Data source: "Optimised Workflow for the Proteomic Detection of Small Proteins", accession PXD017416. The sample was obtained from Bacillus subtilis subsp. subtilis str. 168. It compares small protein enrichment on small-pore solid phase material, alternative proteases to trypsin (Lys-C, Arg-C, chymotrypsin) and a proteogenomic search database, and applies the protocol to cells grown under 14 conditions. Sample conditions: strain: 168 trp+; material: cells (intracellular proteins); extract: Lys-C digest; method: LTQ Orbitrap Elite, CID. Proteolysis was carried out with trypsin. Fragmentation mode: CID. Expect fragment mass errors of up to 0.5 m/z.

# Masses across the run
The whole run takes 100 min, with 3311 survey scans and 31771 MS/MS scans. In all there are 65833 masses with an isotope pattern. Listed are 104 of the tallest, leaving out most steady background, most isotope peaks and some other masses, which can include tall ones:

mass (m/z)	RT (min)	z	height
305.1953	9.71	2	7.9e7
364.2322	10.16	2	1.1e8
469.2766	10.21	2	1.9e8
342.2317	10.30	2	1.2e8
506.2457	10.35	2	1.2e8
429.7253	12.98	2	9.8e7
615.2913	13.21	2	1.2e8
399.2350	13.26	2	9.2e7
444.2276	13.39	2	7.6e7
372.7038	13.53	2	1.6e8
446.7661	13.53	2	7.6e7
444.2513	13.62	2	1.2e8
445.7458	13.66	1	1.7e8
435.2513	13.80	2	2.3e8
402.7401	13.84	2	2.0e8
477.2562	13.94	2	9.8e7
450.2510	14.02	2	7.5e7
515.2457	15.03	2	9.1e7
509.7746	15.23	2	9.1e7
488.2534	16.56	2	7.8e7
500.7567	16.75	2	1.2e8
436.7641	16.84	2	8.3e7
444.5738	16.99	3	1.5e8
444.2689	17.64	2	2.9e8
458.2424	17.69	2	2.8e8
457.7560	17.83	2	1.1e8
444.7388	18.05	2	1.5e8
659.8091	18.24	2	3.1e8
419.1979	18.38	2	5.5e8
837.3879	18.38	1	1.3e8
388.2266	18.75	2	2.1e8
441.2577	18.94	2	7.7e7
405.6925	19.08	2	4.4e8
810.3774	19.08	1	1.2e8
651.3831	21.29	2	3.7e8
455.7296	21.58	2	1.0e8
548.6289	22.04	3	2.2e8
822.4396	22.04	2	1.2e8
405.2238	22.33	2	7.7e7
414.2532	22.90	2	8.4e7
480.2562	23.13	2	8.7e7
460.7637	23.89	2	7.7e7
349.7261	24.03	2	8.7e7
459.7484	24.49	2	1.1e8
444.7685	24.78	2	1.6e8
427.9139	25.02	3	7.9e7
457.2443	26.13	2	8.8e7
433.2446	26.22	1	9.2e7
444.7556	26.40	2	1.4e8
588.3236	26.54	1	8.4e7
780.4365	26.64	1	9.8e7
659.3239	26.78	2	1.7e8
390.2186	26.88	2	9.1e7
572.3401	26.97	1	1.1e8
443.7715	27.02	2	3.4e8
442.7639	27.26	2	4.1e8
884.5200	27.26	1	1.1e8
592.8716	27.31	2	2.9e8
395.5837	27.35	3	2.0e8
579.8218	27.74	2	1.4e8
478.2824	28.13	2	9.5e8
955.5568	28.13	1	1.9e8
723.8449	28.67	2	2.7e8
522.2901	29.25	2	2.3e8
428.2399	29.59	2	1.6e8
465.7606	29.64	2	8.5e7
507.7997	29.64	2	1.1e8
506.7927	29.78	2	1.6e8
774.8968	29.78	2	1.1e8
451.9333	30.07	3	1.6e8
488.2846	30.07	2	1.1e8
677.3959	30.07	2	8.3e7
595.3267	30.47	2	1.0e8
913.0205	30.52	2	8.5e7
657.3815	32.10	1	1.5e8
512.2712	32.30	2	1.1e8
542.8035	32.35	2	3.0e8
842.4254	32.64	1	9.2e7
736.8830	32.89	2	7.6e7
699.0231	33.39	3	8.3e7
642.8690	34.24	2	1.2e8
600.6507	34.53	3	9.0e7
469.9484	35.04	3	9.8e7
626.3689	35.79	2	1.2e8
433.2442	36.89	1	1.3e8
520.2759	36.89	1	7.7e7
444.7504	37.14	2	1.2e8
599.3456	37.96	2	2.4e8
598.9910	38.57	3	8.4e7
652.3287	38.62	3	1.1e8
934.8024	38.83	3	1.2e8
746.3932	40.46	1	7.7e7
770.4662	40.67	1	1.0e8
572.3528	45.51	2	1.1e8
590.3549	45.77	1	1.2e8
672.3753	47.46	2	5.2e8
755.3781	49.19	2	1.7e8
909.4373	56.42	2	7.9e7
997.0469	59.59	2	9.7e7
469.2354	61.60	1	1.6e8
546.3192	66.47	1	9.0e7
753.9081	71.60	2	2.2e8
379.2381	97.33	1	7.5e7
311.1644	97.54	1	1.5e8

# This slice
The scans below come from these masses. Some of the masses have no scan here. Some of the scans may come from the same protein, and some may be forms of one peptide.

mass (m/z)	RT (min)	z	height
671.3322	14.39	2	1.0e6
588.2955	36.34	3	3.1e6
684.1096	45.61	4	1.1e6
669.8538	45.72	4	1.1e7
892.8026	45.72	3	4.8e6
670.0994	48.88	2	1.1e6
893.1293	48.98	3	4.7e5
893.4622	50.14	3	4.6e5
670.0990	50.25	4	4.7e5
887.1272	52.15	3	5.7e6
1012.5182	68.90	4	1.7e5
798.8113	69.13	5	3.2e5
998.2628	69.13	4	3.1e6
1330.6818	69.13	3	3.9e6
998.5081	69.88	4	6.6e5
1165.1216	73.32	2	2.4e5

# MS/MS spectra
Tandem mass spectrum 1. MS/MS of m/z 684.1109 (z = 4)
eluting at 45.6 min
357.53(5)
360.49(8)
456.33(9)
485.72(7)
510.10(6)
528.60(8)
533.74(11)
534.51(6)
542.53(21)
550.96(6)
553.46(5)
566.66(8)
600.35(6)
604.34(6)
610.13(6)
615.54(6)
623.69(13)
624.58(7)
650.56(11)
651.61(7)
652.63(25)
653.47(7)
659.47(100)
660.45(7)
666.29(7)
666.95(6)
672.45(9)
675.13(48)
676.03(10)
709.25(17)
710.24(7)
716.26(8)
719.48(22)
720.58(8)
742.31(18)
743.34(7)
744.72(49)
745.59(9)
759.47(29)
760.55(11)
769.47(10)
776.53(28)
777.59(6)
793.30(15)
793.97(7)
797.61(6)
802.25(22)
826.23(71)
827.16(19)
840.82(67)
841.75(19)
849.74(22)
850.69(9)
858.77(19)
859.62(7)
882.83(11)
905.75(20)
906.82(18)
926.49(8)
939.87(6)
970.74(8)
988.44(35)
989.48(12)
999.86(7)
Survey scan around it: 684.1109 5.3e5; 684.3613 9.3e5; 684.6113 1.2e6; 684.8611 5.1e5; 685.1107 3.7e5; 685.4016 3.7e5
Peaks accounted for:
- y6+, 719.48
- y7+, 776.53
- y8+, 905.75
- y12++, 652.63
- y13++, 709.25
- y15++, 826.23
- y16++, 882.83
- y17++, 939.87
- y18++, 988.44
- b6+, 759.47
- b9++, 542.53
- b14++, 802.25
- b15++, 858.77
- b15-H2O++, 849.74
- b11++ or y18+++, 659.47
- y14++ or b13++, 744.72
- b17-H2O++ or b8+, 970.74
- y6+ M+1, 720.58
- b6+ M+1, 760.55
- y7+ M+1, 777.59
Call: QC[Carbamidomethyl]RTNVPNIYAIGDIIEGPPLAH[Carbamidomethyl]K
Est. probability: 0.55
Next best: QC[Carbamidomethyl]RTNVPNIYAIGDIIE[Carbamidomethyl]GPPLAHK, 0.15
Positional isomers that this scan does not fully resolve.
Protein: Dihydrolipoyl dehydrogenase (pdhD, P21880), if the peptide is right

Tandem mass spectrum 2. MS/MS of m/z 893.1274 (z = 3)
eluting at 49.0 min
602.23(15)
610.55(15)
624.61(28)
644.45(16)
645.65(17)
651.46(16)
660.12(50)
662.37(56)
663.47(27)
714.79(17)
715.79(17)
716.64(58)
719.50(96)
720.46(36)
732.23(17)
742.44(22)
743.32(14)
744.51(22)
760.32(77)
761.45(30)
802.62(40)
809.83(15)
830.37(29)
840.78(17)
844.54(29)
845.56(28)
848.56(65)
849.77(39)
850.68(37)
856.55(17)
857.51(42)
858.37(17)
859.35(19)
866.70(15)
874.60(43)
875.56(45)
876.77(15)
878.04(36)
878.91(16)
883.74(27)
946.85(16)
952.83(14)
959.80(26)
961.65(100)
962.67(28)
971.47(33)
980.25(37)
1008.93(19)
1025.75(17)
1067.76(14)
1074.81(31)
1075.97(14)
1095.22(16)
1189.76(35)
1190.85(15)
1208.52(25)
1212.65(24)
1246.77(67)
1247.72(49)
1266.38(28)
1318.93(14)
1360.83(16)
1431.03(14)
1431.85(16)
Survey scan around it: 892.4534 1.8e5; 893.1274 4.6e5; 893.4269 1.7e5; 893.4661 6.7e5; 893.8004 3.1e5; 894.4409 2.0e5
Peaks accounted for:
- y6+, 662.37
- y7+, 719.50
- y8+, 848.56
- y9+, 961.65
- y10+, 1074.81
- y11+, 1189.76
- y12+, 1246.77
- y14+, 1431.03
- y18++, 959.80
- b6+, 760.32
- b7+, 857.51
- b8+, 971.47
- b11++, 660.12
- b12+, 1431.85
- b12++, 716.64
- b14++, 802.62
- b15++, 859.35
- b17++, 980.25
- y6-H2O+, 644.45
- b6-H2O+, 742.44
- b18++ or y19++, 1008.93
- b23++ or y23-H2O++, 1266.38
- y6+ M+1, 663.47
- y7+ M+1, 720.46
- b6+ M+1, 761.45
- b7+ M+1, 858.37
- y9+ M+1, 962.67
- y10+ M+1, 1075.97
- y11+ M+1, 1190.85
Call: QC[Carbamidomethyl]RTN[Deamidated]VPNIYAIGDIIEGPPLAHK
Est. probability: 0.75
Next best: Q[Deamidated]C[Carbamidomethyl]RTNVPNIYAIGDIIEGPPLAHK, 0.20
Positional isomers that this scan does not fully resolve.
Protein: Dihydrolipoyl dehydrogenase (pdhD, P21880)

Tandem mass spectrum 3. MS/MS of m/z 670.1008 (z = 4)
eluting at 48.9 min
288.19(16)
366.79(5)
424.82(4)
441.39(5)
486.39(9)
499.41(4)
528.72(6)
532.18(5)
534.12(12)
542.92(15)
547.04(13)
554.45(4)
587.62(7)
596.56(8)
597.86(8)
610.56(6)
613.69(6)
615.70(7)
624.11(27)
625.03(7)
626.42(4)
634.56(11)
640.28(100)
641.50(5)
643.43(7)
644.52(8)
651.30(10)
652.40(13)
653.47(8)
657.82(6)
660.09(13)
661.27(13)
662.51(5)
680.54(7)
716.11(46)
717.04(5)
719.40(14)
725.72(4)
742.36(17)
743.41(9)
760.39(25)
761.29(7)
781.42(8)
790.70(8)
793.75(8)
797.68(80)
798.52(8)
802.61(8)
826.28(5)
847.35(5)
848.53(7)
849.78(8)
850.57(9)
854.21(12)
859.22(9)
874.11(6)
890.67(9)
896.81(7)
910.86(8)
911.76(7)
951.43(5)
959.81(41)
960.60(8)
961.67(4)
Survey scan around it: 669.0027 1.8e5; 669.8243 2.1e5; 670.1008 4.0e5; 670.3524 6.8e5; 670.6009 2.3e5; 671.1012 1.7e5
Peaks accounted for:
- y7+, 719.40
- y8+, 848.53
- y12++, 624.11
- y13++, 680.54
- y14++, 716.11
- y15++, 797.68
- y16++, 854.21
- y17++, 910.86
- y18++, 959.81
- y18+++, 640.28
- b4+, 547.04
- b5+, 661.27
- b6+, 760.39
- b8++, 486.39
- b9++, 542.92
- b11++, 660.09
- b14++, 802.61
- b15++, 859.22
- b6-H2O+, 742.36
- b6-H2O+ M+1, 743.41
- b6+ M+1, 761.29
Call: Q[Deamidated]C[Carbamidomethyl]RTNVPNIYAIGDIIEGPPLAHK
Est. probability: 0.50
Next best: QC[Carbamidomethyl]RTN[Deamidated]VPNIYAIGDIIEGPPLAHK, 0.35; QC[Carbamidomethyl]R[Deamidated]TNVPNIYAIGDIIEGPPLAHK, 0.15
Positional isomers that this scan does not fully resolve.
Protein: Dihydrolipoyl dehydrogenase (pdhD, P21880)

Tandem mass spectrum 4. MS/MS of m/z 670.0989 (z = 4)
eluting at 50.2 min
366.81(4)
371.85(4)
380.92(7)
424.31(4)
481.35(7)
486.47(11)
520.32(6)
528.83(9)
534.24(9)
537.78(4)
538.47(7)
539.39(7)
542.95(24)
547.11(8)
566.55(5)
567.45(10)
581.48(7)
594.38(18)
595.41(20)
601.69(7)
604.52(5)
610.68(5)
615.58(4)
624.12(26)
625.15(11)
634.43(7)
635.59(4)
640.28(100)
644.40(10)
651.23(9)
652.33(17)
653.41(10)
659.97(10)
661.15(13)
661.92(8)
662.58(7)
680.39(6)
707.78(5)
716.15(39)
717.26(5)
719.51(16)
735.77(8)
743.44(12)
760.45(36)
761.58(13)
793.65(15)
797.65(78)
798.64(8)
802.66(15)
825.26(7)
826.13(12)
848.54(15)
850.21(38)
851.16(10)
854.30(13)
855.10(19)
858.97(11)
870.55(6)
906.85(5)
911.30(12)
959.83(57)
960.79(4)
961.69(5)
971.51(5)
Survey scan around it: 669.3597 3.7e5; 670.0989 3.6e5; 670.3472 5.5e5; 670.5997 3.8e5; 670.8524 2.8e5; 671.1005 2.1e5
Peaks accounted for:
- y6+, 662.58
- y7+, 719.51
- y8+, 848.54
- y9+, 961.69
- y11++, 595.41
- y12++, 624.12
- y14++, 716.15
- y15++, 797.65
- y16++, 854.30
- y17++, 911.30
- y18++, 959.83
- y18+++, 640.28
- b5+, 661.15
- b6+, 760.45
- b8+, 971.51
- b8++, 486.47
- b9++, 542.95
- b11++, 659.97
- b14++, 802.66
- b15++, 858.97
- b6-NH3+, 743.44
- b14-H2O++, 793.65
- b5-NH3+ or y6-H2O+, 644.40
- y23+++ or b15-H2O++, 850.21
- b6+ M+1, 761.58
Call: Q[Deamidated]C[Carbamidomethyl]RTNVPNIYAIGDIIEGPPLAHK
Est. probability: 0.60
Next best: QC[Carbamidomethyl]RTN[Deamidated]VPNIYAIGDIIEGPPLAHK, 0.30; QC[Carbamidomethyl]R[Deamidated]TNVPNIYAIGDIIEGPPLAHK, 0.05
Positional isomers that this scan does not fully resolve.
Protein: Dihydrolipoyl dehydrogenase (pdhD, P21880)

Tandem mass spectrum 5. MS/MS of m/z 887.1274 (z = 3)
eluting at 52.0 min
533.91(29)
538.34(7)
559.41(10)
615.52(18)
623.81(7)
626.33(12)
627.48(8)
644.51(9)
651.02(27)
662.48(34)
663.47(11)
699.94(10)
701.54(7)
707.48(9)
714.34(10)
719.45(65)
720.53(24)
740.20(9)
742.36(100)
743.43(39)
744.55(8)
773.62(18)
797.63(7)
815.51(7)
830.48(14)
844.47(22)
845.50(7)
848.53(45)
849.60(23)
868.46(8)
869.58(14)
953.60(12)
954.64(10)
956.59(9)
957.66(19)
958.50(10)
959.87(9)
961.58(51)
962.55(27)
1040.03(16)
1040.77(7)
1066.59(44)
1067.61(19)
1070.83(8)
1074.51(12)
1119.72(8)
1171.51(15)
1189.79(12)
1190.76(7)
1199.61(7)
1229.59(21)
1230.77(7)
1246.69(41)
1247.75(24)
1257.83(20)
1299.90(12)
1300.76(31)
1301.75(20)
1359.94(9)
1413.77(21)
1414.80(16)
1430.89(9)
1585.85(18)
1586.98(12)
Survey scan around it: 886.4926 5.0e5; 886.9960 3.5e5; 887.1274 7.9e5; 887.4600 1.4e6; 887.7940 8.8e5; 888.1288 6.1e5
Peaks accounted for:
- y6+, 662.48
- y7+, 719.45
- y8+, 848.53
- y9+, 961.58
- y11+, 1189.79
- y12+, 1246.69
- y12++, 623.81
- y13+, 1359.94
- y14+, 1430.89
- y15++, 797.63
- y18++, 959.87
- b6+, 742.36
- b8+, 953.60
- b9+, 1066.59
- b9++, 533.91
- b10+, 1229.59
- b11+, 1300.76
- b11++, 651.02
- b12+, 1413.77
- b14+, 1585.85
- y6-H2O+, 644.51
- y7-H2O+, 701.54
- y8-H2O+, 830.48
- b5-NH3+, 626.33
- b10++ or y12-NH3++, 615.52
- y6+ M+1, 663.47
- y7+ M+1, 720.53
- b6+ M+1, 743.43
- y8+ M+1, 849.60
- y9+ M+1, 962.55
- b9+ M+1, 1067.61
- y11+ M+1, 1190.76
- b10+ M+1, 1230.77
- y12+ M+1, 1247.75
- b11+ M+1, 1301.75
- b12+ M+1, 1414.80
- b14+ M+1, 1586.98
Call: [Gln->pyro-Glu]-QC[Carbamidomethyl]RTNVPNIYAIGDIIEGPPLAHK
Est. probability: 0.99
Protein: Dihydrolipoyl dehydrogenase (pdhD, P21880)

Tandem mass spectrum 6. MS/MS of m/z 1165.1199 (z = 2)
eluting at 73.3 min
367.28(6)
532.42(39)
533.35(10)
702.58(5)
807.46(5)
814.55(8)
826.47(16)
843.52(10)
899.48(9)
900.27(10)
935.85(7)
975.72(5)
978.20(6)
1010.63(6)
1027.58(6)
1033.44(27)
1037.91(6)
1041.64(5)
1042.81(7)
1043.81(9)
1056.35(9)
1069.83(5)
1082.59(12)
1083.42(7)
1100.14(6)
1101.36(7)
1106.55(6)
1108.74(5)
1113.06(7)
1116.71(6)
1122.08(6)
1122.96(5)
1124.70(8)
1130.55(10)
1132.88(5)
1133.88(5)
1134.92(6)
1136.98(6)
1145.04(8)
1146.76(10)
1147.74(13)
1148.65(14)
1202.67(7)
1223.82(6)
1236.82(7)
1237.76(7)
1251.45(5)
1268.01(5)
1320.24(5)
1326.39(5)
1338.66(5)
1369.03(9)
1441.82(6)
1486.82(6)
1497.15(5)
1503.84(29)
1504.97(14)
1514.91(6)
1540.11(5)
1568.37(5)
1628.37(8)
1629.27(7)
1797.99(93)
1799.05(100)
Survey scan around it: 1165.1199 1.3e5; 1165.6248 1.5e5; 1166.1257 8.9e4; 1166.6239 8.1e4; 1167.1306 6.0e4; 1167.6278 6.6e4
Peaks accounted for:
- y5+, 532.42
- y7+, 702.58
- y14+, 1503.84
- b9+, 826.47
- b13+, 1236.82
- b15+, 1514.91
- b18+, 1797.99
- b4-H2O+, 367.28
- y5+ M+1, 533.35
- y14+ M+1, 1504.97
- b18+ M+1, 1799.05
Call: IAAEAIAGEPAEIDYLGIPAVVF
Est. probability: 0.90
Protein: Dihydrolipoyl dehydrogenase (pdhD, P21880)

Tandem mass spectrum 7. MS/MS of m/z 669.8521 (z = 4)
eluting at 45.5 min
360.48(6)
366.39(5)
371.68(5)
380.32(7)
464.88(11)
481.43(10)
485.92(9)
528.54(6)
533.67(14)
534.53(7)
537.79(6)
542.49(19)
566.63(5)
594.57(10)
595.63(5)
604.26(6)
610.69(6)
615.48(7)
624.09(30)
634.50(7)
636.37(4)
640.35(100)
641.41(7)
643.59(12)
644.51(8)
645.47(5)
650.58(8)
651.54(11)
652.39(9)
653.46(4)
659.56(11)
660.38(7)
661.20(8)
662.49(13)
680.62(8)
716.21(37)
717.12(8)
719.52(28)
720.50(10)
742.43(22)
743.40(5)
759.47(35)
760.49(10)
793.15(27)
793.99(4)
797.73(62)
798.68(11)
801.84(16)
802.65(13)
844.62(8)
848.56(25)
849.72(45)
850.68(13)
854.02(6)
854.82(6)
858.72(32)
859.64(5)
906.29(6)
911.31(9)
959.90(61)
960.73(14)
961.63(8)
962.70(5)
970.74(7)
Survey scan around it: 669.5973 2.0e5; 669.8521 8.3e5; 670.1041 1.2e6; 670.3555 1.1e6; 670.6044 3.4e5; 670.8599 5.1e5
Against scan 5, this peptide measures about 17.02 Da heavier. Shared peaks include scan 5's y6+, y7+, y8+, y15++ and y18++. Shifted by that mass, divided by the ion's charge: that scan's b6+ to 759.47, b9++ to 542.49, b11++ to 659.56.
Peaks accounted for:
- y6+, 662.49
- y7+, 719.52
- y8+, 848.56
- y9++, 481.43
- y13++, 680.62
- y15++, 797.73
- y16++, 854.02
- y17++, 911.31
- y18++, 959.90
- y18+++, 640.35
- b6+, 759.47
- b8++, 485.92
- b9++, 542.49
- b11++, 659.56
- b14++, 801.84
- b15++, 858.72
- b6-NH3+, 742.43
- b14-H2O++, 793.15
- b15-H2O++, 849.72
- y12++ or b10++, 624.09
- y14++ or b12++, 716.21
- y7+ M+1, 720.50
- b6-NH3+ M+1, 743.40
- b6+ M+1, 760.49
Call: QC[Carbamidomethyl]RTNVPNIYAIGDIIEGPPLAHK
Est. probability: 0.99
Protein: Dihydrolipoyl dehydrogenase (pdhD, P21880)

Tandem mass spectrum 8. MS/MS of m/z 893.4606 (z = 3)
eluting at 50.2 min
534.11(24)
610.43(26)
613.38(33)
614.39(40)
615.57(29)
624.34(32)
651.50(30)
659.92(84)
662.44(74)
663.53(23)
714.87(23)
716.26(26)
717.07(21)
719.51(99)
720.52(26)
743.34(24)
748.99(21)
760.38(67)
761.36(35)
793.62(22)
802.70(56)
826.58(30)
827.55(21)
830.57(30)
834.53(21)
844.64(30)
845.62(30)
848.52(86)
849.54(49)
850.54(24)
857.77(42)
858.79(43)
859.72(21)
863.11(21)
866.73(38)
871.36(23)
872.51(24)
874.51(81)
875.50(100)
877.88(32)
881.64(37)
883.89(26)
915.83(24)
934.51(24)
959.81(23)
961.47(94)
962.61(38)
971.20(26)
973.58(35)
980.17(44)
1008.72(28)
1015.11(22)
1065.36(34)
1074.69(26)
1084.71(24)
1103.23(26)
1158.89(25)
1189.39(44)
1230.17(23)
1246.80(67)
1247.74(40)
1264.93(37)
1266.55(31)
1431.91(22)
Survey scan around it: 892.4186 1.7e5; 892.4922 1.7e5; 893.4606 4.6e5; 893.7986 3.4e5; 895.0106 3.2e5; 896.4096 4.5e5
Peaks accounted for:
- y6+, 662.44
- y7+, 719.51
- y8+, 848.52
- y9+, 961.47
- y10+, 1074.69
- y12+, 1246.80
- y18++, 959.81
- b6+, 760.38
- b9+, 1084.71
- b11++, 659.92
- b12+, 1431.91
- b14++, 802.70
- b15++, 858.79
- b16++, 915.83
- b17++, 980.17
- b18++, 1008.72
- b23++, 1266.55
- b6-NH3+, 743.34
- b14-H2O++, 793.62
- y12++ or b10++, 624.34
- y14++ or b12++, 716.26
- y6+ M+1, 663.53
- y7+ M+1, 720.52
- b6+ M+1, 761.36
- y8+ M+1, 849.54
- y9+ M+1, 962.61
- y12+ M+1, 1247.74
Call: QC[Carbamidomethyl]RTN[Deamidated]VPNIYAIGDIIEGPPLAHK isolated at M+1
Est. probability: 0.55
Next best: Q[Deamidated]C[Carbamidomethyl]RTNVPNIYAIGDIIEGPPLAHK isolated at M+1, 0.10
Protein: Dihydrolipoyl dehydrogenase (pdhD, P21880), if the peptide is right

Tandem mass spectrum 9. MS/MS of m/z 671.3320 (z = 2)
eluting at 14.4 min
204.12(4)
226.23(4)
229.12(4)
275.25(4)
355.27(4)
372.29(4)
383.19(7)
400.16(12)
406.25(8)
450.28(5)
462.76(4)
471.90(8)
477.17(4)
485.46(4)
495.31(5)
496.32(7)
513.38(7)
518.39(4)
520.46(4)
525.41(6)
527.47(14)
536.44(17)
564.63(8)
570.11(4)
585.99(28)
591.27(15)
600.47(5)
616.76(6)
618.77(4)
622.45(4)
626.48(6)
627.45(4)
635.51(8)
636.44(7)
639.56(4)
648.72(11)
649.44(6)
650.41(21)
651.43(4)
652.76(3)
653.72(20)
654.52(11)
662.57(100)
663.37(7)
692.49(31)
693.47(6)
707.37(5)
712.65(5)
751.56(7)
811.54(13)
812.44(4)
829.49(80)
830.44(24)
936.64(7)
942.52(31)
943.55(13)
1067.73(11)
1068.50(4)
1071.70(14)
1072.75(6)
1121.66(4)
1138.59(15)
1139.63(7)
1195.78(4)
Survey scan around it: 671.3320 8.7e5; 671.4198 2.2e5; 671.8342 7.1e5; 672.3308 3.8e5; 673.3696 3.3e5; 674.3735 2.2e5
Peaks accounted for: none
Call: no peptide assigned

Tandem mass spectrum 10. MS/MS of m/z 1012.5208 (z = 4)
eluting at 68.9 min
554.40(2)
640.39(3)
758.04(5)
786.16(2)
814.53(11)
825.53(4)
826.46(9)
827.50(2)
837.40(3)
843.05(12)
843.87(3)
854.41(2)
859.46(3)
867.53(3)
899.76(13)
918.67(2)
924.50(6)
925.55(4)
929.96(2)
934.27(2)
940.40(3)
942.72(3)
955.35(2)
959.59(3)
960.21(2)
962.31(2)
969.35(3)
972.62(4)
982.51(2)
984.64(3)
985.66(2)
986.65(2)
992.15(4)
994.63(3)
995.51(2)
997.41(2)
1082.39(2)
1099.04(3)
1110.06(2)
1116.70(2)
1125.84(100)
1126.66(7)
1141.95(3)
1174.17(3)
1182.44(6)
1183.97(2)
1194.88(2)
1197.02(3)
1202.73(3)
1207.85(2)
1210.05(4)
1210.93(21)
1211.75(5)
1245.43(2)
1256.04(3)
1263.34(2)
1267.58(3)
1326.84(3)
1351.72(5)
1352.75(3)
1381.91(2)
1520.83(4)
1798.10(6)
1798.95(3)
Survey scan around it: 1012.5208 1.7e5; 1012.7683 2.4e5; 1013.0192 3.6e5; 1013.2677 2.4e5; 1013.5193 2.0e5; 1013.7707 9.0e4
Peaks accounted for:
- y7+, 867.53
- y8+, 924.50
- y14+, 1520.83
- y15++, 825.53
- y18++, 992.15
- y21++, 1125.84
- y23++, 1210.93
- b7+, 640.39
- b9+, 826.46
- b11+, 994.63
- b14+, 1351.72
- b16++, 814.53
- b17++, 843.05
- b18+, 1798.10
- b18++, 899.76
- b9+ M+1, 827.50
- y8+ M+1, 925.55
- b11+ M+1, 995.51
- b14+ M+1, 1352.75
- b18+ M+1, 1798.95
Call: IAAEAIAGEPAEIDYLGIPAVVFSEPELASVGYTE[Carbamidomethyl]AQAK
Est. probability: 0.30
Protein: Dihydrolipoyl dehydrogenase (pdhD, P21880), if the peptide is right

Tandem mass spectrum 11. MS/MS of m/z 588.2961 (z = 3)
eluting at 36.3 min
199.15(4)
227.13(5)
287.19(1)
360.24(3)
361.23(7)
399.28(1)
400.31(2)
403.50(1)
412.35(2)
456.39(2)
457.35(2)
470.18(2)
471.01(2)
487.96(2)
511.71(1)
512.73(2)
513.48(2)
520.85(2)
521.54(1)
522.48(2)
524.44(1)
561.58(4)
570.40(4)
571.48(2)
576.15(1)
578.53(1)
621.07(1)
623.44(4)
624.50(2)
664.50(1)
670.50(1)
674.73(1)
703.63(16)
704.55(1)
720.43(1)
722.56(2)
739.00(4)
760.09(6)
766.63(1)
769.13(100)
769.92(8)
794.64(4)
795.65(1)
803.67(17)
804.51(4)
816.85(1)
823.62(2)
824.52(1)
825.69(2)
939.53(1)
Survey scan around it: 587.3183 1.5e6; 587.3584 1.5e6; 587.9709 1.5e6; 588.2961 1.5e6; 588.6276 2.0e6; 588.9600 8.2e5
Peaks accounted for:
- y5+, 623.44
- y6+, 722.56
- y13++, 739.00
- y14++, 803.67
- b11++, 570.40
- y14-H2O++, 794.64
- b11-H2O++, 561.58
- y5+ M+1, 624.50
Call: GVEERPDGVTVTFEVK isolated at M+1
Est. probability: 0.25
Protein: Dihydrolipoyl dehydrogenase (pdhD, P21880), if the peptide is right

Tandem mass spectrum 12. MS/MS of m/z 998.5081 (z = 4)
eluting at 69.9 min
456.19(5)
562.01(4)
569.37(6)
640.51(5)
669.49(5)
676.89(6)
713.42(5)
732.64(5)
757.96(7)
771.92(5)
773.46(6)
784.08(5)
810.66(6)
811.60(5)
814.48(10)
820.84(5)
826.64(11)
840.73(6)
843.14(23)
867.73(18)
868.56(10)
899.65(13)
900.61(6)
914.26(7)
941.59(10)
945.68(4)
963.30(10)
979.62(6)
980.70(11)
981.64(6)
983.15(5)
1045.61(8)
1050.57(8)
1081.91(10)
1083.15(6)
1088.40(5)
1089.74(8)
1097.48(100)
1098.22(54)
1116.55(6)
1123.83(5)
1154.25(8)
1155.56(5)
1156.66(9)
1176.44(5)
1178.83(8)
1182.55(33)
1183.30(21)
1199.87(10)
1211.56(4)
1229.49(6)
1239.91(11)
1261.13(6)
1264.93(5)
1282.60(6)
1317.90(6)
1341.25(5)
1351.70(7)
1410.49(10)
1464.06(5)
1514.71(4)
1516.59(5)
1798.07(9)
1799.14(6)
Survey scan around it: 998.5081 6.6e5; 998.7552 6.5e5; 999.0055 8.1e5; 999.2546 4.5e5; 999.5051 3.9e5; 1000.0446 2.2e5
Peaks accounted for: none
Call: no peptide assigned

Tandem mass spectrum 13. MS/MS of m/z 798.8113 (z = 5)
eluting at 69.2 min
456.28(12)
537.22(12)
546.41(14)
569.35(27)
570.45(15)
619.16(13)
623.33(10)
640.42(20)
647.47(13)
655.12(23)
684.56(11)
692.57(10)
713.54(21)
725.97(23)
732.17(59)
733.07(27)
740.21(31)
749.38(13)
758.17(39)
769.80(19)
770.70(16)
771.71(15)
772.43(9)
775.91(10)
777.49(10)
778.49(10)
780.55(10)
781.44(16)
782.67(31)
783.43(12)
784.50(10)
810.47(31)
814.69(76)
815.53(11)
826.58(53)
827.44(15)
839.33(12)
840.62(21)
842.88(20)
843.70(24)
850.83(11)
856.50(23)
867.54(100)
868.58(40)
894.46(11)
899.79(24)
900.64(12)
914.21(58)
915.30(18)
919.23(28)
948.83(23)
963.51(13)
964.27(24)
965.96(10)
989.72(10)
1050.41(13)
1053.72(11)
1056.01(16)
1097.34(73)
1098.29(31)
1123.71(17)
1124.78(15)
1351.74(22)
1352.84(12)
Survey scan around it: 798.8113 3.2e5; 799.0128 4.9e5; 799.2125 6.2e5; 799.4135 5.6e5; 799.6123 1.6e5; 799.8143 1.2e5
Peaks accounted for:
- y5+, 546.41
- y6+, 647.47
- y7+, 810.47
- y8+, 867.54
- y10+, 1053.72
- y16++, 840.62
- y17++, 914.21
- y18++, 963.51
- y21++, 1097.34
- b5+, 456.28
- b6+, 569.35
- b7+, 640.42
- b9+, 826.58
- b12+, 1123.71
- b14+, 1351.74
- b15++, 758.17
- b16++, 814.69
- b9+ M+1, 827.44
- y8+ M+1, 868.58
- b12+ M+1, 1124.78
- b14+ M+1, 1352.84
Call: IAAEAIAGEPAEIDYLGIPAVVFSEPELASVGYTEAQAK
Est. probability: 0.90
Protein: Dihydrolipoyl dehydrogenase (pdhD, P21880)

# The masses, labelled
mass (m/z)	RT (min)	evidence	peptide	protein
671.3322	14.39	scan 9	unknown	-
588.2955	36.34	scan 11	GVEERPDGVTVTFEVK isolated at M+1 (only a guess)	pdhD, if the peptide is right
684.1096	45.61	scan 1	QC[Carbamidomethyl]RTNVPNIYAIGDIIEGPPLAH[Carbamidomethyl]K (uncertain)	pdhD, if the peptide is right
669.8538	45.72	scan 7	QC[Carbamidomethyl]RTNVPNIYAIGDIIEGPPLAHK	pdhD
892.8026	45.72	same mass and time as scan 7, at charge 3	QC[Carbamidomethyl]RTNVPNIYAIGDIIEGPPLAHK	pdhD
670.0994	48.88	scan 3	Q[Deamidated]C[Carbamidomethyl]RTNVPNIYAIGDIIEGPPLAHK (site uncertain)	pdhD
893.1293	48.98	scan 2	QC[Carbamidomethyl]RTN[Deamidated]VPNIYAIGDIIEGPPLAHK (site uncertain)	pdhD
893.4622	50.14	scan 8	QC[Carbamidomethyl]RTN[Deamidated]VPNIYAIGDIIEGPPLAHK isolated at M+1 (uncertain)	pdhD, if the peptide is right
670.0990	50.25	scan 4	Q[Deamidated]C[Carbamidomethyl]RTNVPNIYAIGDIIEGPPLAHK (site uncertain)	pdhD
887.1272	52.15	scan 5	[Gln->pyro-Glu]-QC[Carbamidomethyl]RTNVPNIYAIGDIIEGPPLAHK	pdhD
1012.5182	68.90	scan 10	IAAEAIAGEPAEIDYLGIPAVVFSEPELASVGYTE[Carbamidomethyl]AQAK (only a guess)	pdhD, if the peptide is right
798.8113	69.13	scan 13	IAAEAIAGEPAEIDYLGIPAVVFSEPELASVGYTEAQAK	pdhD
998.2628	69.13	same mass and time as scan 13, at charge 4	IAAEAIAGEPAEIDYLGIPAVVFSEPELASVGYTEAQAK	pdhD
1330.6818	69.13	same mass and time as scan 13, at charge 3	IAAEAIAGEPAEIDYLGIPAVVFSEPELASVGYTEAQAK	pdhD
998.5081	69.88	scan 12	unknown	-
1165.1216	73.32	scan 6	IAAEAIAGEPAEIDYLGIPAVVF	pdhD

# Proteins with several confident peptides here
- Scans 2, 3, 4, 5, 6, 7 and 13: 3 peptides of Dihydrolipoyl dehydrogenase (pdhD, P21880). These scans cover residues 302-325 and 332-370 of its 470 residues. Scans 1, 8, 10 and 11 may belong here too.